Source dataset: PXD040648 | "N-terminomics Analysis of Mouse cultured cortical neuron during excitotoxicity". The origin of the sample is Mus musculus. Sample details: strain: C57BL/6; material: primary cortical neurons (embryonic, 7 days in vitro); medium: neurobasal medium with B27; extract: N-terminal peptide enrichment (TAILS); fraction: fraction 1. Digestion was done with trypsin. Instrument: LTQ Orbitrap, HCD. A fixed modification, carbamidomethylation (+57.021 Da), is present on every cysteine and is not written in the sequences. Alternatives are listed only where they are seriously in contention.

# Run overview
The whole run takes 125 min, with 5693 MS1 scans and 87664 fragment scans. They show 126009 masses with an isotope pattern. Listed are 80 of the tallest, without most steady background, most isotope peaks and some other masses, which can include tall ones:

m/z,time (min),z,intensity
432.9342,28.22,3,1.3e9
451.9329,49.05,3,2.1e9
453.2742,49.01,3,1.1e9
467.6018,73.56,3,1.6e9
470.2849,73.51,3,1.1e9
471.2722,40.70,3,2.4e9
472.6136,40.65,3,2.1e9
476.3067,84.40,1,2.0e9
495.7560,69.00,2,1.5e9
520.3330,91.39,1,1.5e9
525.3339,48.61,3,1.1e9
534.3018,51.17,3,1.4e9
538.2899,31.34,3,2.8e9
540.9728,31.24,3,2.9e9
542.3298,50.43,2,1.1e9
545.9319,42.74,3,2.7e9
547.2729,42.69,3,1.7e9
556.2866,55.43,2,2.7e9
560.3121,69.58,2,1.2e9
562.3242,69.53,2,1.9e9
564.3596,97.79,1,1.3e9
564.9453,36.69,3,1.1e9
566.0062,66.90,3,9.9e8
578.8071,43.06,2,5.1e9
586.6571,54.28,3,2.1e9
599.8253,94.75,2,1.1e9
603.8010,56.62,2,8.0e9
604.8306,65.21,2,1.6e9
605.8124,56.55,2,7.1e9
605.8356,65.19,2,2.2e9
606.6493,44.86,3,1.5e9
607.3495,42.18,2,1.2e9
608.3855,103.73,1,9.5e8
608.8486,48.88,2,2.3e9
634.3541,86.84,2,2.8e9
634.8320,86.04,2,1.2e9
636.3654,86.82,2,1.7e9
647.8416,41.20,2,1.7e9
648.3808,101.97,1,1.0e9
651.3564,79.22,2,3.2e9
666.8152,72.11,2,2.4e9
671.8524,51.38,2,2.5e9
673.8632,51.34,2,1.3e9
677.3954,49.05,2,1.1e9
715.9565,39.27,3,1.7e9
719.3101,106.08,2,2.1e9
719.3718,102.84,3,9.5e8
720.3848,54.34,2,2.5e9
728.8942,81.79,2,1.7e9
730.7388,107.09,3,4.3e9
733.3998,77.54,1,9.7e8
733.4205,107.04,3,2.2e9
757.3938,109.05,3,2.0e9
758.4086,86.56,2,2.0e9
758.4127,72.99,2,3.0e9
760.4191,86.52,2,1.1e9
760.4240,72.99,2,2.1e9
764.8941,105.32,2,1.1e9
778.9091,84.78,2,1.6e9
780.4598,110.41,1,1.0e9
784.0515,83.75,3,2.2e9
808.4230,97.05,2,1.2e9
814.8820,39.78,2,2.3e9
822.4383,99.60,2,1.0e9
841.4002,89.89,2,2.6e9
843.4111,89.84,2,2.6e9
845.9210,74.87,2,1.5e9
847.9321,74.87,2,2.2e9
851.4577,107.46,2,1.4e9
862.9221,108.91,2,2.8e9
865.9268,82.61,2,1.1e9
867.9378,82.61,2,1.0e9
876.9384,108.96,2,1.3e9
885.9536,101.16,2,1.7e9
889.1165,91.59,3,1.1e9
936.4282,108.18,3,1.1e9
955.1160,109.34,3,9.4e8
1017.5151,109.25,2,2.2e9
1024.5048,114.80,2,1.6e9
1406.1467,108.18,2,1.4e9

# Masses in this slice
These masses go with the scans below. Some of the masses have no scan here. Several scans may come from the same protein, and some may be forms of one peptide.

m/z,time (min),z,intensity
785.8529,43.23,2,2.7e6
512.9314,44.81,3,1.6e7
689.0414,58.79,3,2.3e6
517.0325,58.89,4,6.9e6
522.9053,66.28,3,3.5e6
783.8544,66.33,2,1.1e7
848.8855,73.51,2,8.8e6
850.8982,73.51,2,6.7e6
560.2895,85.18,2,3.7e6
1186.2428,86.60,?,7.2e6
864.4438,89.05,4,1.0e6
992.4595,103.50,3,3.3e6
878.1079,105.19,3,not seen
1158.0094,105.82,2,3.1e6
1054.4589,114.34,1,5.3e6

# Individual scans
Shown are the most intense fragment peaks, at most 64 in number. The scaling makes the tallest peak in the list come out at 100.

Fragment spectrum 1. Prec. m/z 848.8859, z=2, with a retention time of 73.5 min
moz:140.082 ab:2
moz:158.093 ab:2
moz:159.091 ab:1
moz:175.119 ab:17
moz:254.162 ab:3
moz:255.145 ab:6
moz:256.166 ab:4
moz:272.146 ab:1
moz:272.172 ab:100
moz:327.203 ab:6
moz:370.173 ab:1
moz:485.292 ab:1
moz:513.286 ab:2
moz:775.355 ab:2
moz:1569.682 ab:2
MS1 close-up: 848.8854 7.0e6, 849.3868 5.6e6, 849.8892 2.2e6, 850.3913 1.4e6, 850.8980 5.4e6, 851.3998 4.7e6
Proposed sequence: (me2)-VQAWYMDESTADPR
Posterior probability: 90%
From: Acireductone dioxygenase (Adi1, Q99JT9)
Assignments:
moz:140.082 ab:2 ann:?
moz:158.093 ab:2 ann:y_1-17
moz:159.091 ab:1 ann:W immonium
moz:175.119 ab:17 ann:y_1
moz:254.162 ab:3 ann:y_2-18
moz:255.145 ab:6 ann:y_2-17
moz:256.166 ab:4 ann:b_2
moz:272.146 ab:1 ann:?
moz:272.172 ab:100 ann:y_2
moz:327.203 ab:6 ann:b_3
moz:370.173 ab:1 ann:y_3-17
moz:485.292 ab:1 ann:?
moz:513.286 ab:2 ann:b_4
moz:775.355 ab:2 ann:y_7
moz:1569.682 ab:2 ann:?

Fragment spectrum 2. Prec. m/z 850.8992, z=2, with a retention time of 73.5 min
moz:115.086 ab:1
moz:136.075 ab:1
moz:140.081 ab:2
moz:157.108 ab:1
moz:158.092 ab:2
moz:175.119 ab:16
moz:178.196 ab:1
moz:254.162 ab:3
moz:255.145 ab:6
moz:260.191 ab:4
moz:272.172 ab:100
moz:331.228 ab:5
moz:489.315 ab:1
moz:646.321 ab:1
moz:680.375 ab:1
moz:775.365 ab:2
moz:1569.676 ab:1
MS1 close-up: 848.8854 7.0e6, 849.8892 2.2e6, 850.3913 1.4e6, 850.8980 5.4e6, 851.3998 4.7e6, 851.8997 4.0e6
Compared with scan 1, this peptide measures about 4.03 Da heavier. The peaks in common include that scan's y_1, y_2 and y_7. Moved by the same mass: that scan's b_2 to 260.191, b_3 to 331.228.
Proposed sequence: (me2+4)-VQAWYMDESTADPR
Posterior probability: 90%
From: Acireductone dioxygenase (Adi1, Q99JT9)
Assignments:
moz:115.086 ab:1 ann:?
moz:136.075 ab:1 ann:Y immonium
moz:140.081 ab:2 ann:?
moz:157.108 ab:1 ann:y_1-18
moz:158.092 ab:2 ann:y_1-17
moz:175.119 ab:16 ann:y_1
moz:178.196 ab:1 ann:?
moz:254.162 ab:3 ann:y_2-18
moz:255.145 ab:6 ann:y_2-17
moz:260.191 ab:4 ann:b_2
moz:272.172 ab:100 ann:y_2
moz:331.228 ab:5 ann:b_3
moz:489.315 ab:1 ann:?
moz:646.321 ab:1 ann:y_6
moz:680.375 ab:1 ann:b_5
moz:775.365 ab:2 ann:y_7
moz:1569.676 ab:1 ann:y_13

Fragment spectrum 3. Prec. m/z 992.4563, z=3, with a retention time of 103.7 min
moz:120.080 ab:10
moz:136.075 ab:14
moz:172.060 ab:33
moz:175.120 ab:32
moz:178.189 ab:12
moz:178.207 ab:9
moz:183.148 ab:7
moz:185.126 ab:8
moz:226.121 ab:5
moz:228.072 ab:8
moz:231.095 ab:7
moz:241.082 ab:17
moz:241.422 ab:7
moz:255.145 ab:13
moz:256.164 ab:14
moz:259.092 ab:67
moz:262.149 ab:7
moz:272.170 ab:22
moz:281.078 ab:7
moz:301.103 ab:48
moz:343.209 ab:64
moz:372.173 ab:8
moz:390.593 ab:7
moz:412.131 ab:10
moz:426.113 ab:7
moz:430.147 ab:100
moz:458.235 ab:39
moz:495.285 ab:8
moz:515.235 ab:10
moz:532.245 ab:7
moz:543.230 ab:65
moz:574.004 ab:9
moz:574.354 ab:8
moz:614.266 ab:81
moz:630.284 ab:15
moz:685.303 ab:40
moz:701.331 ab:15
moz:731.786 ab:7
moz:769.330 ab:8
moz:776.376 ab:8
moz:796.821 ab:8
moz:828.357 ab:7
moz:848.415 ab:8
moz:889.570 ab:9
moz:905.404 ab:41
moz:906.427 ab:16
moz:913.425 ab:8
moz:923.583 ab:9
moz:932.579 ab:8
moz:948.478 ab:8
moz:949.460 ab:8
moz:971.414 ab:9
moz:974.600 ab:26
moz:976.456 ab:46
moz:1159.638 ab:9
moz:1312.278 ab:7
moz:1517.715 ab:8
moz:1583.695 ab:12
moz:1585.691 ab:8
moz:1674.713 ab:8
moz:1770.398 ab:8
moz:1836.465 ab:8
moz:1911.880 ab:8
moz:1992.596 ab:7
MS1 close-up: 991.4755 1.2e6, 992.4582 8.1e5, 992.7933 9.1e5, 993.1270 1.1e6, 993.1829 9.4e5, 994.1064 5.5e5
Proposed sequence: not identified

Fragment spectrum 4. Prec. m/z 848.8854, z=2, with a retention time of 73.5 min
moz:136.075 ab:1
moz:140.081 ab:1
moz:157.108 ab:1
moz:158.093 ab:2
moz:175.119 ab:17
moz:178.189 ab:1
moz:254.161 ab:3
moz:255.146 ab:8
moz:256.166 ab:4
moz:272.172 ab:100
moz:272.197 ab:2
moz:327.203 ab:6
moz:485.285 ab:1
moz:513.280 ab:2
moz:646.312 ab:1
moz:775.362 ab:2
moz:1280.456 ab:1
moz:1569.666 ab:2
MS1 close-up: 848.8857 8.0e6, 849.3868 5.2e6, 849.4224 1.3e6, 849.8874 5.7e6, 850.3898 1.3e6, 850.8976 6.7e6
Same precursor as scan 1 and at about the same time. The peaks in common include scan 1's b_2, b_3, b_4, y_1, y_2 and y_7.
Proposed sequence: (me2)-VQAWYMDESTADPR
Posterior probability: 90%
From: Acireductone dioxygenase (Adi1, Q99JT9)
Assignments:
moz:136.075 ab:1 ann:Y immonium
moz:140.081 ab:1 ann:?
moz:157.108 ab:1 ann:y_1-18
moz:158.093 ab:2 ann:y_1-17
moz:175.119 ab:17 ann:y_1
moz:178.189 ab:1 ann:?
moz:254.161 ab:3 ann:y_2-18
moz:255.146 ab:8 ann:y_2-17
moz:256.166 ab:4 ann:b_2
moz:272.172 ab:100 ann:y_2
moz:272.197 ab:2 ann:?
moz:327.203 ab:6 ann:b_3
moz:485.285 ab:1 ann:a_4
moz:513.280 ab:2 ann:b_4
moz:646.312 ab:1 ann:y_6
moz:775.362 ab:2 ann:y_7
moz:1280.456 ab:1 ann:?
moz:1569.666 ab:2 ann:y_13

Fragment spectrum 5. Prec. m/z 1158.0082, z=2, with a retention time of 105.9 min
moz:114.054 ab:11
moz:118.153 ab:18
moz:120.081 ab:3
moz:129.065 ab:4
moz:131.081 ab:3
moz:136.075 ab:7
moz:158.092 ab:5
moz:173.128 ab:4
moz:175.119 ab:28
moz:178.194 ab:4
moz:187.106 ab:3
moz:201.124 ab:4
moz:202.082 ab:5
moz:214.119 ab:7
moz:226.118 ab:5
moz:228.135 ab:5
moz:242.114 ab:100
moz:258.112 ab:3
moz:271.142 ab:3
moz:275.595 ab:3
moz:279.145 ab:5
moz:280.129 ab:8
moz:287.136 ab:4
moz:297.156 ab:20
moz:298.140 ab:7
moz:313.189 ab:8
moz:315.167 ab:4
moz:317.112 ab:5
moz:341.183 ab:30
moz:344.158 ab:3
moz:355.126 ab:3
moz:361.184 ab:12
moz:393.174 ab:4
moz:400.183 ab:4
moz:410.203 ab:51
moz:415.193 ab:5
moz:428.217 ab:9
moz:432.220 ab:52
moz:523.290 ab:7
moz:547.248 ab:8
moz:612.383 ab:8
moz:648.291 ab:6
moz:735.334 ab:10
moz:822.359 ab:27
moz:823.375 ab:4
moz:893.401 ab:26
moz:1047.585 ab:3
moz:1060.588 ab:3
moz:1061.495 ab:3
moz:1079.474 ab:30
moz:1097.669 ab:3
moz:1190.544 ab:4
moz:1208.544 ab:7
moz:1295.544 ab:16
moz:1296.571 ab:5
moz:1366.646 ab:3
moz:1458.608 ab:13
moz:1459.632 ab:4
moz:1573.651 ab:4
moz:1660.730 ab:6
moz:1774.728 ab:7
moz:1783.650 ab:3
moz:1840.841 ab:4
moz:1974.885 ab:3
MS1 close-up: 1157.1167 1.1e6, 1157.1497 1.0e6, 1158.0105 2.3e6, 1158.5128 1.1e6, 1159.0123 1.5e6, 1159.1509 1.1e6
Proposed sequence: (ac)-AQVSINSDYSEWASSTDAGER
Posterior probability: 99%
From: Sodium-coupled neutral amino acid transporter 7 (Slc38a7, Q8BWH0)
Assignments:
moz:114.054 ab:11 ann:b_1
moz:118.153 ab:18 ann:?
moz:120.081 ab:3 ann:?
moz:129.065 ab:4 ann:internal-AG
moz:131.081 ab:3 ann:?
moz:136.075 ab:7 ann:Y immonium
moz:158.092 ab:5 ann:y_1-17
moz:173.128 ab:4 ann:internal-SI-28
moz:175.119 ab:28 ann:y_1
moz:178.194 ab:4 ann:?
moz:187.106 ab:3 ann:internal-VS
moz:201.124 ab:4 ann:internal-SI
moz:202.082 ab:5 ann:internal-NS
moz:214.119 ab:7 ann:a_2
moz:226.118 ab:5 ann:?
moz:228.135 ab:5 ann:internal-QV
moz:242.114 ab:100 ann:b_2
moz:258.112 ab:3 ann:?
moz:271.142 ab:3 ann:?
moz:275.595 ab:3 ann:?
moz:279.145 ab:5 ann:?
moz:280.129 ab:8 ann:?
moz:287.136 ab:4 ann:y_2-17
moz:297.156 ab:20 ann:internal-QVS-18
moz:298.140 ab:7 ann:?
moz:313.189 ab:8 ann:a_3
moz:315.167 ab:4 ann:internal-QVS
moz:317.112 ab:5 ann:internal-NSD
moz:341.183 ab:30 ann:b_3
moz:344.158 ab:3 ann:y_3-17
moz:355.126 ab:3 ann:?
moz:361.184 ab:12 ann:y_3
moz:393.174 ab:4 ann:?
moz:400.183 ab:4 ann:?
moz:410.203 ab:51 ann:b_4-18
moz:415.193 ab:5 ann:y_4-17
moz:428.217 ab:9 ann:b_4
moz:432.220 ab:52 ann:y_4
moz:523.290 ab:7 ann:b_5-18
moz:547.248 ab:8 ann:y_5
moz:612.383 ab:8 ann:?
moz:648.291 ab:6 ann:y_6
moz:735.334 ab:10 ann:y_7
moz:822.359 ab:27 ann:y_8
moz:823.375 ab:4 ann:?
moz:893.401 ab:26 ann:y_9
moz:1047.585 ab:3 ann:?
moz:1060.588 ab:3 ann:?
moz:1061.495 ab:3 ann:?
moz:1079.474 ab:30 ann:y_10
moz:1097.669 ab:3 ann:?
moz:1190.544 ab:4 ann:?
moz:1208.544 ab:7 ann:?
moz:1295.544 ab:16 ann:y_12
moz:1296.571 ab:5 ann:?
moz:1366.646 ab:3 ann:?
moz:1458.608 ab:13 ann:y_13
moz:1459.632 ab:4 ann:?
moz:1573.651 ab:4 ann:y_14
moz:1660.730 ab:6 ann:?
moz:1774.728 ab:7 ann:y_16
moz:1783.650 ab:3 ann:?
moz:1840.841 ab:4 ann:?
moz:1974.885 ab:3 ann:?

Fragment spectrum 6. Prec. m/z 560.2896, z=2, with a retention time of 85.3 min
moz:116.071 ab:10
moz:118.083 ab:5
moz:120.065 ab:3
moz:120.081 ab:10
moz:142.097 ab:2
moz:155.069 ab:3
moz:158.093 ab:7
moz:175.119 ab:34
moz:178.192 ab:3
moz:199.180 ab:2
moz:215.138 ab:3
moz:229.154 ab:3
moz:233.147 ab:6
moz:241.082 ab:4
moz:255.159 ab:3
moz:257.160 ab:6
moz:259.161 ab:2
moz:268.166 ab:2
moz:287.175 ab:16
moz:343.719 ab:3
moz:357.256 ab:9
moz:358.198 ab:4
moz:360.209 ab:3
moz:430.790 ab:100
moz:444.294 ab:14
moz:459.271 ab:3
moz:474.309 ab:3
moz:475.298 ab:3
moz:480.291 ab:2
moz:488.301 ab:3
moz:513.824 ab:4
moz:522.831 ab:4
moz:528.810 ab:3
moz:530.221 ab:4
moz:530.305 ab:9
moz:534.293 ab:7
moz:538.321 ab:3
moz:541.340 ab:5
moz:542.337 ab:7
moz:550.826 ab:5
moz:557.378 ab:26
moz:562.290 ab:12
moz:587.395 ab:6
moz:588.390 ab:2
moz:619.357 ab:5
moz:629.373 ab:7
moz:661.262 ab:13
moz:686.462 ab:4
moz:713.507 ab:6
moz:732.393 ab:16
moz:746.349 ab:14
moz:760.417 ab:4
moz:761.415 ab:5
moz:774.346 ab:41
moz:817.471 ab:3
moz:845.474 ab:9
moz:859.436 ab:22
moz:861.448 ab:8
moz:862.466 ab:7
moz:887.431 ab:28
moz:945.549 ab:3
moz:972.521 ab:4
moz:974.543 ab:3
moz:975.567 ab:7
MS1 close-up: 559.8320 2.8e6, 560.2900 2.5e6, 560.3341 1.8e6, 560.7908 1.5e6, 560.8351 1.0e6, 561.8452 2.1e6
Proposed sequence: DREEMLIIT
Posterior probability: 95%
From: Intraflagellar transport protein 22 homolog (Ift22, Q9DAI2)
Assignments:
moz:116.071 ab:10 ann:?
moz:118.083 ab:5 ann:?
moz:120.065 ab:3 ann:y_1
moz:120.081 ab:10 ann:?
moz:142.097 ab:2 ann:?
moz:155.069 ab:3 ann:?
moz:158.093 ab:7 ann:?
moz:175.119 ab:34 ann:?
moz:178.192 ab:3 ann:?
moz:199.180 ab:2 ann:?
moz:215.138 ab:3 ann:y_2-18
moz:229.154 ab:3 ann:?
moz:233.147 ab:6 ann:y_2
moz:241.082 ab:4 ann:?
moz:255.159 ab:3 ann:?
moz:257.160 ab:6 ann:?
moz:259.161 ab:2 ann:?
moz:268.166 ab:2 ann:?
moz:287.175 ab:16 ann:?
moz:343.719 ab:3 ann:?
moz:357.256 ab:9 ann:?
moz:358.198 ab:4 ann:?
moz:360.209 ab:3 ann:?
moz:430.790 ab:100 ann:?
moz:444.294 ab:14 ann:?
moz:459.271 ab:3 ann:?
moz:474.309 ab:3 ann:?
moz:475.298 ab:3 ann:?
moz:480.291 ab:2 ann:?
moz:488.301 ab:3 ann:?
moz:513.824 ab:4 ann:?
moz:522.831 ab:4 ann:?
moz:528.810 ab:3 ann:?
moz:530.221 ab:4 ann:b_4
moz:530.305 ab:9 ann:?
moz:534.293 ab:7 ann:?
moz:538.321 ab:3 ann:?
moz:541.340 ab:5 ann:?
moz:542.337 ab:7 ann:?
moz:550.826 ab:5 ann:?
moz:557.378 ab:26 ann:?
moz:562.290 ab:12 ann:?
moz:587.395 ab:6 ann:?
moz:588.390 ab:2 ann:?
moz:619.357 ab:5 ann:?
moz:629.373 ab:7 ann:?
moz:661.262 ab:13 ann:b_5
moz:686.462 ab:4 ann:?
moz:713.507 ab:6 ann:?
moz:732.393 ab:16 ann:?
moz:746.349 ab:14 ann:a_6
moz:760.417 ab:4 ann:?
moz:761.415 ab:5 ann:?
moz:774.346 ab:41 ann:b_6
moz:817.471 ab:3 ann:?
moz:845.474 ab:9 ann:?
moz:859.436 ab:22 ann:a_7
moz:861.448 ab:8 ann:?
moz:862.466 ab:7 ann:?
moz:887.431 ab:28 ann:b_7
moz:945.549 ab:3 ann:?
moz:972.521 ab:4 ann:?
moz:974.543 ab:3 ann:?
moz:975.567 ab:7 ann:?

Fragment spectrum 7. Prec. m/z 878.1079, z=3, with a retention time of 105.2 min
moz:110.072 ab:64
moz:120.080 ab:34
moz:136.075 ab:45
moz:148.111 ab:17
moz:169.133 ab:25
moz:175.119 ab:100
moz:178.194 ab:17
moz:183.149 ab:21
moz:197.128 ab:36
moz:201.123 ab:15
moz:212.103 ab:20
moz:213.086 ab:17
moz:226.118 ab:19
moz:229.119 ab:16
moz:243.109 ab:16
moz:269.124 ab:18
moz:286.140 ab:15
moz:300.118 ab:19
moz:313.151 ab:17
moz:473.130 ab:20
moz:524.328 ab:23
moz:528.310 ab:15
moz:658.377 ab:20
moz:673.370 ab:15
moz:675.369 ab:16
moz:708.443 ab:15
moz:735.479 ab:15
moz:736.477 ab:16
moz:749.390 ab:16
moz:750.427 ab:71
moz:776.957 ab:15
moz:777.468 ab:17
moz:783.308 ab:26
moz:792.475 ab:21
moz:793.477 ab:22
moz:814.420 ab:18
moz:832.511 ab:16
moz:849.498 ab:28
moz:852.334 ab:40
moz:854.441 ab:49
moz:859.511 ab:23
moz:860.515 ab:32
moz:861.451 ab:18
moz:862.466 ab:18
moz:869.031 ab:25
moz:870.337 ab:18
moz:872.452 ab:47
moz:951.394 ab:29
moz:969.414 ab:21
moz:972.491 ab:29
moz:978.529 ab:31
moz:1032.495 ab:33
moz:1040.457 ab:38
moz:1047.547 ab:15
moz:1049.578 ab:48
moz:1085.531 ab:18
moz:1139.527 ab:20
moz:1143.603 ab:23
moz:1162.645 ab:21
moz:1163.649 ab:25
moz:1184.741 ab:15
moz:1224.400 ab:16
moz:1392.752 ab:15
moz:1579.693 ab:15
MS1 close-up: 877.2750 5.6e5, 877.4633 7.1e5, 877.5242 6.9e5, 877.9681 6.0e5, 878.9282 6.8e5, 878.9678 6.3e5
Proposed sequence: (ac)-MHQNTESVAVTETLAEVPEHVLR
Posterior probability: 99%
From: PR domain zinc finger protein 2 (Prdm2, A2A7B5)
Assignments:
moz:110.072 ab:64 ann:H immonium
moz:120.080 ab:34 ann:?
moz:136.075 ab:45 ann:?
moz:148.111 ab:17 ann:?
moz:169.133 ab:25 ann:?
moz:175.119 ab:100 ann:y_1
moz:178.194 ab:17 ann:?
moz:183.149 ab:21 ann:?
moz:197.128 ab:36 ann:?
moz:201.123 ab:15 ann:?
moz:212.103 ab:20 ann:?
moz:213.086 ab:17 ann:?
moz:226.118 ab:19 ann:?
moz:229.119 ab:16 ann:?
moz:243.109 ab:16 ann:?
moz:269.124 ab:18 ann:?
moz:286.140 ab:15 ann:?
moz:300.118 ab:19 ann:?
moz:313.151 ab:17 ann:?
moz:473.130 ab:20 ann:?
moz:524.328 ab:23 ann:y_4
moz:528.310 ab:15 ann:?
moz:658.377 ab:20 ann:?
moz:673.370 ab:15 ann:?
moz:675.369 ab:16 ann:?
moz:708.443 ab:15 ann:?
moz:735.479 ab:15 ann:?
moz:736.477 ab:16 ann:?
moz:749.390 ab:16 ann:?
moz:750.427 ab:71 ann:y_6
moz:776.957 ab:15 ann:?
moz:777.468 ab:17 ann:?
moz:783.308 ab:26 ann:b_6
moz:792.475 ab:21 ann:?
moz:793.477 ab:22 ann:?
moz:814.420 ab:18 ann:?
moz:832.511 ab:16 ann:?
moz:849.498 ab:28 ann:y_7
moz:852.334 ab:40 ann:b_7-18
moz:854.441 ab:49 ann:?
moz:859.511 ab:23 ann:?
moz:860.515 ab:32 ann:?
moz:861.451 ab:18 ann:?
moz:862.466 ab:18 ann:?
moz:869.031 ab:25 ann:?
moz:870.337 ab:18 ann:b_7
moz:872.452 ab:47 ann:?
moz:951.394 ab:29 ann:b_8-18
moz:969.414 ab:21 ann:b_8
moz:972.491 ab:29 ann:?
moz:978.529 ab:31 ann:y_8
moz:1032.495 ab:33 ann:?
moz:1040.457 ab:38 ann:b_9
moz:1047.547 ab:15 ann:?
moz:1049.578 ab:48 ann:y_9
moz:1085.531 ab:18 ann:?
moz:1139.527 ab:20 ann:b_10
moz:1143.603 ab:23 ann:?
moz:1162.645 ab:21 ann:y_10
moz:1163.649 ab:25 ann:y_10 iso1
moz:1184.741 ab:15 ann:?
moz:1224.400 ab:16 ann:?
moz:1392.752 ab:15 ann:y_12
moz:1579.693 ab:15 ann:?

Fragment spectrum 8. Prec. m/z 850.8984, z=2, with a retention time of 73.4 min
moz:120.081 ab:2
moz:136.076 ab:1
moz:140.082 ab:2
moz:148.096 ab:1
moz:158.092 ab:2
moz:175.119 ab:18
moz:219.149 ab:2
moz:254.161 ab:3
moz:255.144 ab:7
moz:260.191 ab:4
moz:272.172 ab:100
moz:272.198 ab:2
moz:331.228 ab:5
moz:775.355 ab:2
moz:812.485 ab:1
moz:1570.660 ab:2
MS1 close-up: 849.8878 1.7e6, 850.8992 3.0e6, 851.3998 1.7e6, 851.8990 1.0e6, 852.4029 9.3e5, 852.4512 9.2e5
Proposed sequence: (me2+4)-VQAWYMDESTADPR
Posterior probability: 40%
From: Acireductone dioxygenase (Adi1, Q99JT9), if the peptide is right
Assignments:
moz:120.081 ab:2 ann:?
moz:136.076 ab:1 ann:Y immonium
moz:140.082 ab:2 ann:?
moz:148.096 ab:1 ann:?
moz:158.092 ab:2 ann:y_1-17
moz:175.119 ab:18 ann:y_1
moz:219.149 ab:2 ann:?
moz:254.161 ab:3 ann:y_2-18
moz:255.144 ab:7 ann:y_2-17
moz:260.191 ab:4 ann:b_2
moz:272.172 ab:100 ann:y_2
moz:272.198 ab:2 ann:?
moz:331.228 ab:5 ann:b_3
moz:775.355 ab:2 ann:y_7
moz:812.485 ab:1 ann:?
moz:1570.660 ab:2 ann:?

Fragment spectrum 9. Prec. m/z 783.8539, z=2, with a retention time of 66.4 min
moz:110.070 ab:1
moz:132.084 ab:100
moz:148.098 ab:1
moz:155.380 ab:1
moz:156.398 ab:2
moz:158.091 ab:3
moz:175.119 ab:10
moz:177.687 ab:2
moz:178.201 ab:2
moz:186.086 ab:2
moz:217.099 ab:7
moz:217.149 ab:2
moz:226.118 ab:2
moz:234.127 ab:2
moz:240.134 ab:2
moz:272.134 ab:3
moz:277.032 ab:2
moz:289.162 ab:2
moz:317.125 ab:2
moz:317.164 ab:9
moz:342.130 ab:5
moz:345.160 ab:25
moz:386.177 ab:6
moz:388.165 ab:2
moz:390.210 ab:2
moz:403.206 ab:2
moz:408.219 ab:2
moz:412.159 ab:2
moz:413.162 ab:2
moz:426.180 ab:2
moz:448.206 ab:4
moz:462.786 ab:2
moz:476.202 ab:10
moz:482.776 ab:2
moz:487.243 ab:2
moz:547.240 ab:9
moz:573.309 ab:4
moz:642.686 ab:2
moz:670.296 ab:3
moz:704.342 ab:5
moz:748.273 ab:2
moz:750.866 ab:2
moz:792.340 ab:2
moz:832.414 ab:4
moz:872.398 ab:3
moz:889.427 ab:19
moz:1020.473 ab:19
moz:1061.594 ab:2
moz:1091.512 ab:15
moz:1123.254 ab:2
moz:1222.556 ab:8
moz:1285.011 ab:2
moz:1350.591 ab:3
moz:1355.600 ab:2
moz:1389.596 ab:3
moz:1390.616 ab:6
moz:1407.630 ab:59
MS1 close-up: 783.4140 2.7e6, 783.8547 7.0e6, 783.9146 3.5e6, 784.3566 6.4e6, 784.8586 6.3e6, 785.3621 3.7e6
Proposed sequence: (me2)-MGQMAMGGAMGINNR
Posterior probability: 90%
From: Non-POU domain-containing octamer-binding protein (Nono, Q99K48)
Assignments:
moz:110.070 ab:1 ann:?
moz:132.084 ab:100 ann:a_1
moz:148.098 ab:1 ann:?
moz:155.380 ab:1 ann:?
moz:156.398 ab:2 ann:?
moz:158.091 ab:3 ann:y_1-17
moz:175.119 ab:10 ann:y_1
moz:177.687 ab:2 ann:?
moz:178.201 ab:2 ann:?
moz:186.086 ab:2 ann:internal-GQ
moz:217.099 ab:7 ann:b_2
moz:217.149 ab:2 ann:?
moz:226.118 ab:2 ann:?
moz:234.127 ab:2 ann:?
moz:240.134 ab:2 ann:?
moz:272.134 ab:3 ann:y_2-17
moz:277.032 ab:2 ann:?
moz:289.162 ab:2 ann:y_2
moz:317.125 ab:2 ann:?
moz:317.164 ab:9 ann:a_3
moz:342.130 ab:5 ann:?
moz:345.160 ab:25 ann:b_3
moz:386.177 ab:6 ann:y_3-17
moz:388.165 ab:2 ann:internal-GQMA
moz:390.210 ab:2 ann:?
moz:403.206 ab:2 ann:y_3
moz:408.219 ab:2 ann:?
moz:412.159 ab:2 ann:?
moz:413.162 ab:2 ann:?
moz:426.180 ab:2 ann:?
moz:448.206 ab:4 ann:a_4
moz:462.786 ab:2 ann:?
moz:476.202 ab:10 ann:b_4
moz:482.776 ab:2 ann:?
moz:487.243 ab:2 ann:?
moz:547.240 ab:9 ann:b_5
moz:573.309 ab:4 ann:y_5
moz:642.686 ab:2 ann:?
moz:670.296 ab:3 ann:?
moz:704.342 ab:5 ann:y_6
moz:748.273 ab:2 ann:?
moz:750.866 ab:2 ann:?
moz:792.340 ab:2 ann:?
moz:832.414 ab:4 ann:y_8
moz:872.398 ab:3 ann:y_9-17
moz:889.427 ab:19 ann:y_9
moz:1020.473 ab:19 ann:y_10
moz:1061.594 ab:2 ann:?
moz:1091.512 ab:15 ann:y_11
moz:1123.254 ab:2 ann:?
moz:1222.556 ab:8 ann:y_12
moz:1285.011 ab:2 ann:?
moz:1350.591 ab:3 ann:y_13
moz:1355.600 ab:2 ann:?
moz:1389.596 ab:3 ann:?
moz:1390.616 ab:6 ann:y_14-17
moz:1407.630 ab:59 ann:y_14

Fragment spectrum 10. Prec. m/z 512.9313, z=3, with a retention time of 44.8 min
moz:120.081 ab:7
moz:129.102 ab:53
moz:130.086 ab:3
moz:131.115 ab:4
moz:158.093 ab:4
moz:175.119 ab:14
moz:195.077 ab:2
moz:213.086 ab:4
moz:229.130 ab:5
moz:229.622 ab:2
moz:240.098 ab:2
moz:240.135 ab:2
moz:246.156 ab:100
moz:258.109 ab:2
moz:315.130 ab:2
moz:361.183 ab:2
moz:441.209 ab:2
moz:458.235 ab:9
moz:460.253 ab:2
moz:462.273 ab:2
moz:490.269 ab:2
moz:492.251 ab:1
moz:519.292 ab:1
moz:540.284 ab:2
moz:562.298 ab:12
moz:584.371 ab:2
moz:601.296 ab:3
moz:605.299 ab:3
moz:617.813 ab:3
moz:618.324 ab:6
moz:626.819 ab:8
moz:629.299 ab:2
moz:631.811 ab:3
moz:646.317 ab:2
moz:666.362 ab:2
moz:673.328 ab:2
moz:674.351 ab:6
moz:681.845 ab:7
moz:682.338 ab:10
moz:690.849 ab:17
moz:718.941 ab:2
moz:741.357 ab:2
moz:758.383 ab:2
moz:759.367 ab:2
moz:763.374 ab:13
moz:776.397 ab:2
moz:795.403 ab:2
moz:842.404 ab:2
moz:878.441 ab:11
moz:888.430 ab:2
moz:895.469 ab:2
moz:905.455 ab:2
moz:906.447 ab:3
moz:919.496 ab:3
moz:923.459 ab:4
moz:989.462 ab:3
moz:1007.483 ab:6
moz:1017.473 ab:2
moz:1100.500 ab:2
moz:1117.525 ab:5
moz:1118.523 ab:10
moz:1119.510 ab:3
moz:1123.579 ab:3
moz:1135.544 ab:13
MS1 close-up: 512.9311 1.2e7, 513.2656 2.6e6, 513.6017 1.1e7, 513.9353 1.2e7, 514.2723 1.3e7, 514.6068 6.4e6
Proposed sequence: (me2)-QQEGFK(me2)GTFPDAR
Posterior probability: 90%
From: Non-POU domain-containing octamer-binding protein (Nono, Q99K48)
Assignments:
moz:120.081 ab:7 ann:F immonium
moz:129.102 ab:53 ann:a_1
moz:130.086 ab:3 ann:?
moz:131.115 ab:4 ann:?
moz:158.093 ab:4 ann:y_1-17
moz:175.119 ab:14 ann:y_1
moz:195.077 ab:2 ann:?
moz:213.086 ab:4 ann:internal-PD
moz:229.130 ab:5 ann:y_2-17
moz:229.622 ab:2 ann:y_4^2+
moz:240.098 ab:2 ann:internal-QE-18
moz:240.135 ab:2 ann:?
moz:246.156 ab:100 ann:y_2
moz:258.109 ab:2 ann:internal-QE
moz:315.130 ab:2 ann:internal-QEG
moz:361.183 ab:2 ann:y_3
moz:441.209 ab:2 ann:y_4-17
moz:458.235 ab:9 ann:y_4
moz:460.253 ab:2 ann:y_8^2+
moz:462.273 ab:2 ann:internal-FK(me2)GT
moz:490.269 ab:2 ann:internal-EGFK(me2)
moz:492.251 ab:1 ann:?
moz:519.292 ab:1 ann:?
moz:540.284 ab:2 ann:b_9^2+
moz:562.298 ab:12 ann:y_10^2+
moz:584.371 ab:2 ann:?
moz:601.296 ab:3 ann:?
moz:605.299 ab:3 ann:y_5
moz:617.813 ab:3 ann:y_11-18^2+
moz:618.324 ab:6 ann:?
moz:626.819 ab:8 ann:y_11^2+
moz:629.299 ab:2 ann:?
moz:631.811 ab:3 ann:?
moz:646.317 ab:2 ann:b_11^2+
moz:666.362 ab:2 ann:?
moz:673.328 ab:2 ann:b_12-17^2+
moz:674.351 ab:6 ann:?
moz:681.845 ab:7 ann:b_12^2+
moz:682.338 ab:10 ann:y_12-17^2+
moz:690.849 ab:17 ann:y_12^2+
moz:718.941 ab:2 ann:?
moz:741.357 ab:2 ann:?
moz:758.383 ab:2 ann:?
moz:759.367 ab:2 ann:?
moz:763.374 ab:13 ann:y_7
moz:776.397 ab:2 ann:?
moz:795.403 ab:2 ann:?
moz:842.404 ab:2 ann:?
moz:878.441 ab:11 ann:?
moz:888.430 ab:2 ann:?
moz:895.469 ab:2 ann:?
moz:905.455 ab:2 ann:?
moz:906.447 ab:3 ann:?
moz:919.496 ab:3 ann:y_8
moz:923.459 ab:4 ann:?
moz:989.462 ab:3 ann:?
moz:1007.483 ab:6 ann:?
moz:1017.473 ab:2 ann:?
moz:1100.500 ab:2 ann:?
moz:1117.525 ab:5 ann:?
moz:1118.523 ab:10 ann:?
moz:1119.510 ab:3 ann:?
moz:1123.579 ab:3 ann:?
moz:1135.544 ab:13 ann:?

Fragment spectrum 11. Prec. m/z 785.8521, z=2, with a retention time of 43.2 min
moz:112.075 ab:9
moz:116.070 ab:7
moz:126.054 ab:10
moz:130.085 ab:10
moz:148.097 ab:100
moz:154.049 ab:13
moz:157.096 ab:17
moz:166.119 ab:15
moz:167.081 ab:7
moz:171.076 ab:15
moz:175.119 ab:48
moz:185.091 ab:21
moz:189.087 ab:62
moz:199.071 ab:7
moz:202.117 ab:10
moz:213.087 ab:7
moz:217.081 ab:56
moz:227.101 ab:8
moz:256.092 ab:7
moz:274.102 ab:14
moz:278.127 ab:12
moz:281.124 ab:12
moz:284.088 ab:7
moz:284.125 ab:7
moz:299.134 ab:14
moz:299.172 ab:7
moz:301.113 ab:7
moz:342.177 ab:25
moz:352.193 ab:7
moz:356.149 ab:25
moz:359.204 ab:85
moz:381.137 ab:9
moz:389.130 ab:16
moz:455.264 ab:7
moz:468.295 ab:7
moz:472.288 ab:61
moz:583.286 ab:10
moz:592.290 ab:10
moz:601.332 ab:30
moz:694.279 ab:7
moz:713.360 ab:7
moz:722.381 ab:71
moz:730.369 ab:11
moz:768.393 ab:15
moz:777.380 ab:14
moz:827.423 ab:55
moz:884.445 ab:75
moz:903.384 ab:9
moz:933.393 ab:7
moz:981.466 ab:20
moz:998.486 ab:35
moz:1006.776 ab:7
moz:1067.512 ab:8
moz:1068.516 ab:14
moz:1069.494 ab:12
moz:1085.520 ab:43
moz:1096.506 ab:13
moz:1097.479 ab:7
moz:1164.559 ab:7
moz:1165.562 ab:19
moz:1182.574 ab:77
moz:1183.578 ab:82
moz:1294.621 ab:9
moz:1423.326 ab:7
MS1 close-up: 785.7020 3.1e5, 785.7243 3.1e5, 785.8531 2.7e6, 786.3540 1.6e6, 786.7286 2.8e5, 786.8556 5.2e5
Proposed sequence: SEGDPSNGPEELPSR
Posterior probability: 99%
From: Raftlin (Rftn1, Q6A0D4)
Assignments:
moz:112.075 ab:9 ann:?
moz:116.070 ab:7 ann:?
moz:126.054 ab:10 ann:?
moz:130.085 ab:10 ann:?
moz:148.097 ab:100 ann:?
moz:154.049 ab:13 ann:?
moz:157.096 ab:17 ann:internal-PS-28
moz:166.119 ab:15 ann:?
moz:167.081 ab:7 ann:internal-PS-18
moz:171.076 ab:15 ann:?
moz:175.119 ab:48 ann:y_1
moz:185.091 ab:21 ann:internal-PS
moz:189.087 ab:62 ann:a_2
moz:199.071 ab:7 ann:b_2-18
moz:202.117 ab:10 ann:?
moz:213.087 ab:7 ann:internal-DP
moz:217.081 ab:56 ann:b_2
moz:227.101 ab:8 ann:internal-PE
moz:256.092 ab:7 ann:b_3-18
moz:274.102 ab:14 ann:b_3
moz:278.127 ab:12 ann:?
moz:281.124 ab:12 ann:internal-PSN-18
moz:284.088 ab:7 ann:?
moz:284.125 ab:7 ann:internal-GPE
moz:299.134 ab:14 ann:internal-PSN
moz:299.172 ab:7 ann:?
moz:301.113 ab:7 ann:?
moz:342.177 ab:25 ann:y_3-17
moz:352.193 ab:7 ann:?
moz:356.149 ab:25 ann:?
moz:359.204 ab:85 ann:y_3
moz:381.137 ab:9 ann:?
moz:389.130 ab:16 ann:b_4
moz:455.264 ab:7 ann:y_4-17
moz:468.295 ab:7 ann:?
moz:472.288 ab:61 ann:y_4
moz:583.286 ab:10 ann:?
moz:592.290 ab:10 ann:?
moz:601.332 ab:30 ann:y_5
moz:694.279 ab:7 ann:?
moz:713.360 ab:7 ann:?
moz:722.381 ab:71 ann:?
moz:730.369 ab:11 ann:y_6
moz:768.393 ab:15 ann:?
moz:777.380 ab:14 ann:?
moz:827.423 ab:55 ann:y_7
moz:884.445 ab:75 ann:y_8
moz:903.384 ab:9 ann:?
moz:933.393 ab:7 ann:?
moz:981.466 ab:20 ann:y_9-17
moz:998.486 ab:35 ann:y_9
moz:1006.776 ab:7 ann:?
moz:1067.512 ab:8 ann:y_10-18
moz:1068.516 ab:14 ann:?
moz:1069.494 ab:12 ann:?
moz:1085.520 ab:43 ann:y_10
moz:1096.506 ab:13 ann:?
moz:1097.479 ab:7 ann:?
moz:1164.559 ab:7 ann:y_11-18
moz:1165.562 ab:19 ann:?
moz:1182.574 ab:77 ann:y_11
moz:1183.578 ab:82 ann:y_11 iso1
moz:1294.621 ab:9 ann:?
moz:1423.326 ab:7 ann:?

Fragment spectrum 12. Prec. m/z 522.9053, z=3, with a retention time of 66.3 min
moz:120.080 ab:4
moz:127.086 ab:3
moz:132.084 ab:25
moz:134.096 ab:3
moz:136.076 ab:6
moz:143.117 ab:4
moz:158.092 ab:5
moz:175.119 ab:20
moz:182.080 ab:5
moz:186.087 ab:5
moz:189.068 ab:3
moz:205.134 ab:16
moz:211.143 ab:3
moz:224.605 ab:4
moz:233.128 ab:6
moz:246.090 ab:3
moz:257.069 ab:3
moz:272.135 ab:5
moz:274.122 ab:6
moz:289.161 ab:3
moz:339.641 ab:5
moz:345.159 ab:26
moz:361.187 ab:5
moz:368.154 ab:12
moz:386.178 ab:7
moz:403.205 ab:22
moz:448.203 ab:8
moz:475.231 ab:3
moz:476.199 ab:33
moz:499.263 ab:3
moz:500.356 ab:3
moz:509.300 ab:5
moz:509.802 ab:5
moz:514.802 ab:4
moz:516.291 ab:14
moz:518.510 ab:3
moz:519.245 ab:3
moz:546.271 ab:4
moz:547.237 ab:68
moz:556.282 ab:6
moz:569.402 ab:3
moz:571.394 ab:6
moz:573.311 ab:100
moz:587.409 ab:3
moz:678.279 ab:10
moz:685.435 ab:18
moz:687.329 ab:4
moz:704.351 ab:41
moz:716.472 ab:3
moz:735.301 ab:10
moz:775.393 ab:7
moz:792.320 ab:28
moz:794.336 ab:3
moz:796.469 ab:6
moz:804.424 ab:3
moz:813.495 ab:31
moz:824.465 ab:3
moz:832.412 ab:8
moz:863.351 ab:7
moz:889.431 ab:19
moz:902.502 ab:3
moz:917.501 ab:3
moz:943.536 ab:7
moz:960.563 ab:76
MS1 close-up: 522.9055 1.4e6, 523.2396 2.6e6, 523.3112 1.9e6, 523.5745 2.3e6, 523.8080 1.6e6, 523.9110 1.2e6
The same neutral mass as scan 9, at another charge and at about the same time. The peaks in common include scan 9's b_5, y_1, y_2, y_3, y_5, y_6, y_8 and y_9.
Proposed sequence: (me2)-MGQMAMGGAMGINNR
Posterior probability: 90%
From: Non-POU domain-containing octamer-binding protein (Nono, Q99K48)
Assignments:
moz:120.080 ab:4 ann:?
moz:127.086 ab:3 ann:?
moz:132.084 ab:25 ann:a_1
moz:134.096 ab:3 ann:?
moz:136.076 ab:6 ann:?
moz:143.117 ab:4 ann:?
moz:158.092 ab:5 ann:y_1-17
moz:175.119 ab:20 ann:y_1
moz:182.080 ab:5 ann:?
moz:186.087 ab:5 ann:internal-GQ
moz:189.068 ab:3 ann:internal-MG
moz:205.134 ab:16 ann:?
moz:211.143 ab:3 ann:?
moz:224.605 ab:4 ann:?
moz:233.128 ab:6 ann:?
moz:246.090 ab:3 ann:internal-MGG
moz:257.069 ab:3 ann:?
moz:272.135 ab:5 ann:y_2-17
moz:274.122 ab:6 ann:?
moz:289.161 ab:3 ann:y_2
moz:339.641 ab:5 ann:?
moz:345.159 ab:26 ann:b_3
moz:361.187 ab:5 ann:?
moz:368.154 ab:12 ann:?
moz:386.178 ab:7 ann:y_3-17
moz:403.205 ab:22 ann:y_3
moz:448.203 ab:8 ann:a_4
moz:475.231 ab:3 ann:?
moz:476.199 ab:33 ann:b_4
moz:499.263 ab:3 ann:y_4-17
moz:500.356 ab:3 ann:?
moz:509.300 ab:5 ann:?
moz:509.802 ab:5 ann:?
moz:514.802 ab:4 ann:?
moz:516.291 ab:14 ann:y_4
moz:518.510 ab:3 ann:?
moz:519.245 ab:3 ann:a_5
moz:546.271 ab:4 ann:?
moz:547.237 ab:68 ann:b_5
moz:556.282 ab:6 ann:y_5-17
moz:569.402 ab:3 ann:?
moz:571.394 ab:6 ann:?
moz:573.311 ab:100 ann:y_5
moz:587.409 ab:3 ann:?
moz:678.279 ab:10 ann:b_6
moz:685.435 ab:18 ann:?
moz:687.329 ab:4 ann:y_6-17
moz:704.351 ab:41 ann:y_6
moz:716.472 ab:3 ann:?
moz:735.301 ab:10 ann:b_7
moz:775.393 ab:7 ann:y_7
moz:792.320 ab:28 ann:b_8
moz:794.336 ab:3 ann:?
moz:796.469 ab:6 ann:?
moz:804.424 ab:3 ann:?
moz:813.495 ab:31 ann:?
moz:824.465 ab:3 ann:?
moz:832.412 ab:8 ann:y_8
moz:863.351 ab:7 ann:b_9
moz:889.431 ab:19 ann:y_9
moz:902.502 ab:3 ann:?
moz:917.501 ab:3 ann:?
moz:943.536 ab:7 ann:?
moz:960.563 ab:76 ann:?

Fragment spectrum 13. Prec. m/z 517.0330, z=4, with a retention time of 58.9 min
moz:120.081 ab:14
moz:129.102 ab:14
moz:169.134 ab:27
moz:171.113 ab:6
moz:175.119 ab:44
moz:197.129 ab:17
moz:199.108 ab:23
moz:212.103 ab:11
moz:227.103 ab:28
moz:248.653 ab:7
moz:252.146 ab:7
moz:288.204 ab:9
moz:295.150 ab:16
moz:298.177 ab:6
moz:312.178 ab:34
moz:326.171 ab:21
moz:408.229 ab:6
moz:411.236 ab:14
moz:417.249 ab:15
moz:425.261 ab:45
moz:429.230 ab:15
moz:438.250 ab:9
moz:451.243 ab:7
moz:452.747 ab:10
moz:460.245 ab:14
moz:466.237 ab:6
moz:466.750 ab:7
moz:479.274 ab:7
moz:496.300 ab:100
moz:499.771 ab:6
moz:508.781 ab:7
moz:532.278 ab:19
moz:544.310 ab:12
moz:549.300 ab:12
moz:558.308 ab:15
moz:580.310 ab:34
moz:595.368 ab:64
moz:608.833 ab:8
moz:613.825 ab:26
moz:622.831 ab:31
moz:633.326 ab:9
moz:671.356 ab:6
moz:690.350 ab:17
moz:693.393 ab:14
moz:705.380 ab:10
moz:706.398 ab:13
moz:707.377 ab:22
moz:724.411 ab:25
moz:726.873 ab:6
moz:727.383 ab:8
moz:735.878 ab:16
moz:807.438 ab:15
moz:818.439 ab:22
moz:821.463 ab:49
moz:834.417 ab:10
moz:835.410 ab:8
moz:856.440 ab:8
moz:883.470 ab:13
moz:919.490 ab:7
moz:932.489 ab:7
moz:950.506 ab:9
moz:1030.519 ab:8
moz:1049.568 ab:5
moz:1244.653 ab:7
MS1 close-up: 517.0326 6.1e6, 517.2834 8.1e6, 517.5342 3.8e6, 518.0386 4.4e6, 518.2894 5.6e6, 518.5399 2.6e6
Proposed sequence: unknown

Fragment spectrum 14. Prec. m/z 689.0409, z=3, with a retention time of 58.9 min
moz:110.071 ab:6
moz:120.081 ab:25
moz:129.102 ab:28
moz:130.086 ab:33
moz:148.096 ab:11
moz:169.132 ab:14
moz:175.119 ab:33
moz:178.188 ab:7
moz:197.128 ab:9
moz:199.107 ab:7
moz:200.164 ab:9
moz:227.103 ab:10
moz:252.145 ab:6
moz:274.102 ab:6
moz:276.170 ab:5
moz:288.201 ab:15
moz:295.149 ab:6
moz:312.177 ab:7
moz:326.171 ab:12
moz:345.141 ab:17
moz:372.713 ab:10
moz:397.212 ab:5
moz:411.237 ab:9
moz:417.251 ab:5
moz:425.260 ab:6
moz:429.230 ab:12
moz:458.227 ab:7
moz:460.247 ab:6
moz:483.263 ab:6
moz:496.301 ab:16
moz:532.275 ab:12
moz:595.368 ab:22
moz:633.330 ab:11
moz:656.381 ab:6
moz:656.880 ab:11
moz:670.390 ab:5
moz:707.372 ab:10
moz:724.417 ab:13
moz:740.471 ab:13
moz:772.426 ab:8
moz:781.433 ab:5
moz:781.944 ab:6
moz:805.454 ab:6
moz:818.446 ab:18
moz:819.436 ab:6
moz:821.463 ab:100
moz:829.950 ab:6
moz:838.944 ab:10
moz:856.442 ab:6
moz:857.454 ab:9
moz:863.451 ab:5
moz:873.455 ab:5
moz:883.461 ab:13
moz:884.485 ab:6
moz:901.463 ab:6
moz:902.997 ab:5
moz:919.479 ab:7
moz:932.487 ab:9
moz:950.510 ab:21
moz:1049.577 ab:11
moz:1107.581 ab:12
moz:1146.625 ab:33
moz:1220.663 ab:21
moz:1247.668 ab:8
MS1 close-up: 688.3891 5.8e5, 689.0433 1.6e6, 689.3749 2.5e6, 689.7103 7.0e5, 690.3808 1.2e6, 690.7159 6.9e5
Proposed sequence: AFK(but)DTGKTPVEPEVAIHR
Posterior probability: 70%
Other possibilities: AFKDTGK(but)TPVEPEVAIHR 15%
From: Small ribosomal subunit protein uS10 (Rps20, P60867)
Assignments for the first candidate:
moz:110.071 ab:6 ann:H immonium
moz:120.081 ab:25 ann:F immonium
moz:129.102 ab:28 ann:?
moz:130.086 ab:33 ann:?
moz:148.096 ab:11 ann:?
moz:169.132 ab:14 ann:internal-PV-28
moz:175.119 ab:33 ann:y_1
moz:178.188 ab:7 ann:?
moz:197.128 ab:9 ann:internal-PV
moz:199.107 ab:7 ann:internal-TP
moz:200.164 ab:9 ann:?
moz:227.103 ab:10 ann:internal-EP
moz:252.145 ab:6 ann:?
moz:274.102 ab:6 ann:internal-DTG
moz:276.170 ab:5 ann:?
moz:288.201 ab:15 ann:?
moz:295.149 ab:6 ann:y_2-17
moz:312.177 ab:7 ann:y_2
moz:326.171 ab:12 ann:internal-PVE
moz:345.141 ab:17 ann:?
moz:372.713 ab:10 ann:?
moz:397.212 ab:5 ann:internal-PEVA
moz:411.237 ab:9 ann:y_7^2+
moz:417.251 ab:5 ann:b_3
moz:425.260 ab:6 ann:y_3
moz:429.230 ab:12 ann:?
moz:458.227 ab:7 ann:?
moz:460.247 ab:6 ann:b_8^2+
moz:483.263 ab:6 ann:?
moz:496.301 ab:16 ann:y_4
moz:532.275 ab:12 ann:b_4
moz:595.368 ab:22 ann:y_5
moz:633.330 ab:11 ann:b_5
moz:656.381 ab:6 ann:?
moz:656.880 ab:11 ann:?
moz:670.390 ab:5 ann:?
moz:707.372 ab:10 ann:y_6-17
moz:724.417 ab:13 ann:y_6
moz:740.471 ab:13 ann:?
moz:772.426 ab:8 ann:?
moz:781.433 ab:5 ann:?
moz:781.944 ab:6 ann:?
moz:805.454 ab:6 ann:?
moz:818.446 ab:18 ann:b_7
moz:819.436 ab:6 ann:?
moz:821.463 ab:100 ann:y_7
moz:829.950 ab:6 ann:?
moz:838.944 ab:10 ann:?
moz:856.442 ab:6 ann:?
moz:857.454 ab:9 ann:?
moz:863.451 ab:5 ann:?
moz:873.455 ab:5 ann:?
moz:883.461 ab:13 ann:?
moz:884.485 ab:6 ann:?
moz:901.463 ab:6 ann:b_8-18
moz:902.997 ab:5 ann:?
moz:919.479 ab:7 ann:b_8
moz:932.487 ab:9 ann:y_8-18
moz:950.510 ab:21 ann:y_8
moz:1049.577 ab:11 ann:y_9
moz:1107.581 ab:12 ann:?
moz:1146.625 ab:33 ann:y_10
moz:1220.663 ab:21 ann:?
moz:1247.668 ab:8 ann:y_11

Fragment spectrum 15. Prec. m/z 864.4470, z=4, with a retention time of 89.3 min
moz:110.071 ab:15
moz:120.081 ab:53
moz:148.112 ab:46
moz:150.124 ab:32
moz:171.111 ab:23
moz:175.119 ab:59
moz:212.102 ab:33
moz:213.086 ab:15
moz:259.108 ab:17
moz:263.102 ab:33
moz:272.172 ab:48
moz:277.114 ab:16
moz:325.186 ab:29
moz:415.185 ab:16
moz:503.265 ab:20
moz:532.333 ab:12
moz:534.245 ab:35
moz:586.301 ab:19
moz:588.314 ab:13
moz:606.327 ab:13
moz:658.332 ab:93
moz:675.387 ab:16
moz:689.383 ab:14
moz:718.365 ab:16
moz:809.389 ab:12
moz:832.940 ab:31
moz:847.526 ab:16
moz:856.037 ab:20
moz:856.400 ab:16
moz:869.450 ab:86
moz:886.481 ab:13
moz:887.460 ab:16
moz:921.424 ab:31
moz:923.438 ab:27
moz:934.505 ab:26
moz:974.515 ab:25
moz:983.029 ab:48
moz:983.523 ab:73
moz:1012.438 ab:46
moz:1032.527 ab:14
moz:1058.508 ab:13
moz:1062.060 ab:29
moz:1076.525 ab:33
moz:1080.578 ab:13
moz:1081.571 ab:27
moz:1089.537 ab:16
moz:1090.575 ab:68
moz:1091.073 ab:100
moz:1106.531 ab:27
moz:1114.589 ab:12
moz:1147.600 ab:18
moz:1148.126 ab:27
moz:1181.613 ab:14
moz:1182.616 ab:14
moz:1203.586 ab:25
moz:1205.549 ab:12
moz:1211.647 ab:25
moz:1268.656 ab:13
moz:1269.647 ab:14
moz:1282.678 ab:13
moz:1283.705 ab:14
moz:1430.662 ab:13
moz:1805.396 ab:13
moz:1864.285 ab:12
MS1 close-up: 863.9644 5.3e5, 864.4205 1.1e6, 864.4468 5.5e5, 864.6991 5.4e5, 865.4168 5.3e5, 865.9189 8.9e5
Proposed sequence: (me2)-FGQAATMEGIGAIGGTPPAFNRPAPGAEFAPNK(me2)R
Posterior probability: 40%
From: Non-POU domain-containing octamer-binding protein (Nono, Q99K48), if the peptide is right
Assignments:
moz:110.071 ab:15 ann:?
moz:120.081 ab:53 ann:F immonium
moz:148.112 ab:46 ann:a_1
moz:150.124 ab:32 ann:?
moz:171.111 ab:23 ann:?
moz:175.119 ab:59 ann:y_1
moz:212.102 ab:33 ann:?
moz:213.086 ab:15 ann:?
moz:259.108 ab:17 ann:?
moz:263.102 ab:33 ann:?
moz:272.172 ab:48 ann:?
moz:277.114 ab:16 ann:?
moz:325.186 ab:29 ann:?
moz:415.185 ab:16 ann:?
moz:503.265 ab:20 ann:b_5
moz:532.333 ab:12 ann:?
moz:534.245 ab:35 ann:?
moz:586.301 ab:19 ann:b_6-18
moz:588.314 ab:13 ann:?
moz:606.327 ab:13 ann:?
moz:658.332 ab:93 ann:?
moz:675.387 ab:16 ann:?
moz:689.383 ab:14 ann:y_19^3+
moz:718.365 ab:16 ann:?
moz:809.389 ab:12 ann:?
moz:832.940 ab:31 ann:?
moz:847.526 ab:16 ann:?
moz:856.037 ab:20 ann:?
moz:856.400 ab:16 ann:?
moz:869.450 ab:86 ann:?
moz:886.481 ab:13 ann:?
moz:887.460 ab:16 ann:?
moz:921.424 ab:31 ann:b_9
moz:923.438 ab:27 ann:?
moz:934.505 ab:26 ann:y_17^2+
moz:974.515 ab:25 ann:y_18-17^2+
moz:983.029 ab:48 ann:y_18^2+
moz:983.523 ab:73 ann:y_18^2+ iso1
moz:1012.438 ab:46 ann:?
moz:1032.527 ab:14 ann:?
moz:1058.508 ab:13 ann:?
moz:1062.060 ab:29 ann:y_20^2+
moz:1076.525 ab:33 ann:?
moz:1080.578 ab:13 ann:?
moz:1081.571 ab:27 ann:y_21-18^2+
moz:1089.537 ab:16 ann:?
moz:1090.575 ab:68 ann:y_21^2+
moz:1091.073 ab:100 ann:y_21^2+ iso1
moz:1106.531 ab:27 ann:?
moz:1114.589 ab:12 ann:y_10
moz:1147.600 ab:18 ann:?
moz:1148.126 ab:27 ann:?
moz:1181.613 ab:14 ann:?
moz:1182.616 ab:14 ann:y_23^2+
moz:1203.586 ab:25 ann:?
moz:1205.549 ab:12 ann:?
moz:1211.647 ab:25 ann:?
moz:1268.656 ab:13 ann:?
moz:1269.647 ab:14 ann:?
moz:1282.678 ab:13 ann:y_12
moz:1283.705 ab:14 ann:?
moz:1430.662 ab:13 ann:?
moz:1805.396 ab:13 ann:?
moz:1864.285 ab:12 ann:?

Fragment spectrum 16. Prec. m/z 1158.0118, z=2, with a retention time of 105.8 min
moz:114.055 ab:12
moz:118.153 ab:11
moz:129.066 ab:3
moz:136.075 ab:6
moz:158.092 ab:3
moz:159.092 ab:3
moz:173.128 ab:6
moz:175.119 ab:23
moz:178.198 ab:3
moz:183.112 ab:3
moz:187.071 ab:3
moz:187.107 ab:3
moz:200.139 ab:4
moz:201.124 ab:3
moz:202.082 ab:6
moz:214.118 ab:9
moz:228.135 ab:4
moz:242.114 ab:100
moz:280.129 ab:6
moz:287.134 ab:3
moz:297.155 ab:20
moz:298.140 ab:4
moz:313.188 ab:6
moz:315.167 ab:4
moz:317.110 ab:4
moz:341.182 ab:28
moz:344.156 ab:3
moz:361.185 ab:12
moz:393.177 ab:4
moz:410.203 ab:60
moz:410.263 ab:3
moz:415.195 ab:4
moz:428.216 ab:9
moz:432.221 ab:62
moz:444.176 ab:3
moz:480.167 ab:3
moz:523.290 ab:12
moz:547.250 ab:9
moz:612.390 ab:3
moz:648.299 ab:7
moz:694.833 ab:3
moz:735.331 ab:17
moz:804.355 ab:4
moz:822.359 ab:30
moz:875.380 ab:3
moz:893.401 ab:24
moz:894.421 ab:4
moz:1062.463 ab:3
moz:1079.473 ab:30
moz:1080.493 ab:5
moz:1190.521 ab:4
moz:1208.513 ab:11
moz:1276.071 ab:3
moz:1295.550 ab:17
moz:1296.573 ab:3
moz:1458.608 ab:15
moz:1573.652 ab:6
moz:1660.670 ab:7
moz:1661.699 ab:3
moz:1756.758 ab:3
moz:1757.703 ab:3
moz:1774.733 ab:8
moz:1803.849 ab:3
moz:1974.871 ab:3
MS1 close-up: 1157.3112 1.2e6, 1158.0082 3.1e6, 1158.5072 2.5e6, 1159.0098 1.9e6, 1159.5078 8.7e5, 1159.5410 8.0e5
The same precursor as scan 5 and at about the same time. Recurring here: scan 5's y_7, y_8, y_9, y_10, y_12, y_13, y_14 and y_16.
Proposed sequence: (ac)-AQVSINSDYSEWASSTDAGER
Posterior probability: 99%
From: Sodium-coupled neutral amino acid transporter 7 (Slc38a7, Q8BWH0)
Assignments:
moz:114.055 ab:12 ann:b_1
moz:118.153 ab:11 ann:?
moz:129.066 ab:3 ann:internal-AG
moz:136.075 ab:6 ann:Y immonium
moz:158.092 ab:3 ann:y_1-17
moz:159.092 ab:3 ann:W immonium
moz:173.128 ab:6 ann:internal-SI-28
moz:175.119 ab:23 ann:y_1
moz:178.198 ab:3 ann:?
moz:183.112 ab:3 ann:internal-SI-18
moz:187.071 ab:3 ann:internal-DA
moz:187.107 ab:3 ann:internal-VS
moz:200.139 ab:4 ann:internal-QV-28
moz:201.124 ab:3 ann:internal-SI
moz:202.082 ab:6 ann:internal-NS
moz:214.118 ab:9 ann:a_2
moz:228.135 ab:4 ann:internal-QV
moz:242.114 ab:100 ann:b_2
moz:280.129 ab:6 ann:?
moz:287.134 ab:3 ann:y_2-17
moz:297.155 ab:20 ann:internal-QVS-18
moz:298.140 ab:4 ann:?
moz:313.188 ab:6 ann:a_3
moz:315.167 ab:4 ann:internal-QVS
moz:317.110 ab:4 ann:internal-NSD
moz:341.182 ab:28 ann:b_3
moz:344.156 ab:3 ann:y_3-17
moz:361.185 ab:12 ann:y_3
moz:393.177 ab:4 ann:?
moz:410.203 ab:60 ann:b_4-18
moz:410.263 ab:3 ann:?
moz:415.195 ab:4 ann:y_4-17
moz:428.216 ab:9 ann:b_4
moz:432.221 ab:62 ann:y_4
moz:444.176 ab:3 ann:?
moz:480.167 ab:3 ann:?
moz:523.290 ab:12 ann:b_5-18
moz:547.250 ab:9 ann:y_5
moz:612.390 ab:3 ann:?
moz:648.299 ab:7 ann:y_6
moz:694.833 ab:3 ann:?
moz:735.331 ab:17 ann:y_7
moz:804.355 ab:4 ann:y_8-18
moz:822.359 ab:30 ann:y_8
moz:875.380 ab:3 ann:y_9-18
moz:893.401 ab:24 ann:y_9
moz:894.421 ab:4 ann:?
moz:1062.463 ab:3 ann:y_10-17
moz:1079.473 ab:30 ann:y_10
moz:1080.493 ab:5 ann:?
moz:1190.521 ab:4 ann:y_11-18
moz:1208.513 ab:11 ann:y_11
moz:1276.071 ab:3 ann:?
moz:1295.550 ab:17 ann:y_12
moz:1296.573 ab:3 ann:?
moz:1458.608 ab:15 ann:y_13
moz:1573.652 ab:6 ann:y_14
moz:1660.670 ab:7 ann:y_15
moz:1661.699 ab:3 ann:?
moz:1756.758 ab:3 ann:?
moz:1757.703 ab:3 ann:y_16-17
moz:1774.733 ab:8 ann:y_16
moz:1803.849 ab:3 ann:?
moz:1974.871 ab:3 ann:?

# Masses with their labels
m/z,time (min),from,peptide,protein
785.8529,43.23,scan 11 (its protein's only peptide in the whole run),SEGDPSNGPEELPSR,Rftn1 (rests on one peptide)
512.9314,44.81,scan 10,(me2)-QQEGFK(me2)GTFPDAR,Nono
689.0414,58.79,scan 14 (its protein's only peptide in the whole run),AFK(but)DTGKTPVEPEVAIHR (site uncertain),Rps20 (rests on one peptide)
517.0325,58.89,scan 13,unassigned,-
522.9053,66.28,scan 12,(me2)-MGQMAMGGAMGINNR,Nono
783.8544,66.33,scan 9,(me2)-MGQMAMGGAMGINNR,Nono
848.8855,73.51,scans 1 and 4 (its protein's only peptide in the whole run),(me2)-VQAWYMDESTADPR,Adi1 (rests on one peptide)
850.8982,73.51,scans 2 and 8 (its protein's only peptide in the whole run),(me2+4)-VQAWYMDESTADPR,Adi1 (rests on one peptide)
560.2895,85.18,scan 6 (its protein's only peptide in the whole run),DREEMLIIT,Ift22 (rests on one peptide)
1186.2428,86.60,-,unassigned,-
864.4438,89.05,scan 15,(me2)-FGQAATMEGIGAIGGTPPAFNRPAPGAEFAPNK(me2)R (only a guess),"Nono, if the peptide is right"
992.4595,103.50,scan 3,unassigned,-
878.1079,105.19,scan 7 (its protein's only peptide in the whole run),(ac)-MHQNTESVAVTETLAEVPEHVLR,Prdm2 (rests on one peptide)
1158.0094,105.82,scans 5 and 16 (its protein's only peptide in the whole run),(ac)-AQVSINSDYSEWASSTDAGER,Slc38a7 (rests on one peptide)
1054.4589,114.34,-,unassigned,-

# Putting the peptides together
- Scans 9, 10 and 12: 2 peptides of Non-POU domain-containing octamer-binding protein (Nono, Q99K48). These scans cover residues 368-380 and 386-400 of its 473 residues. Scan 15 may belong here too.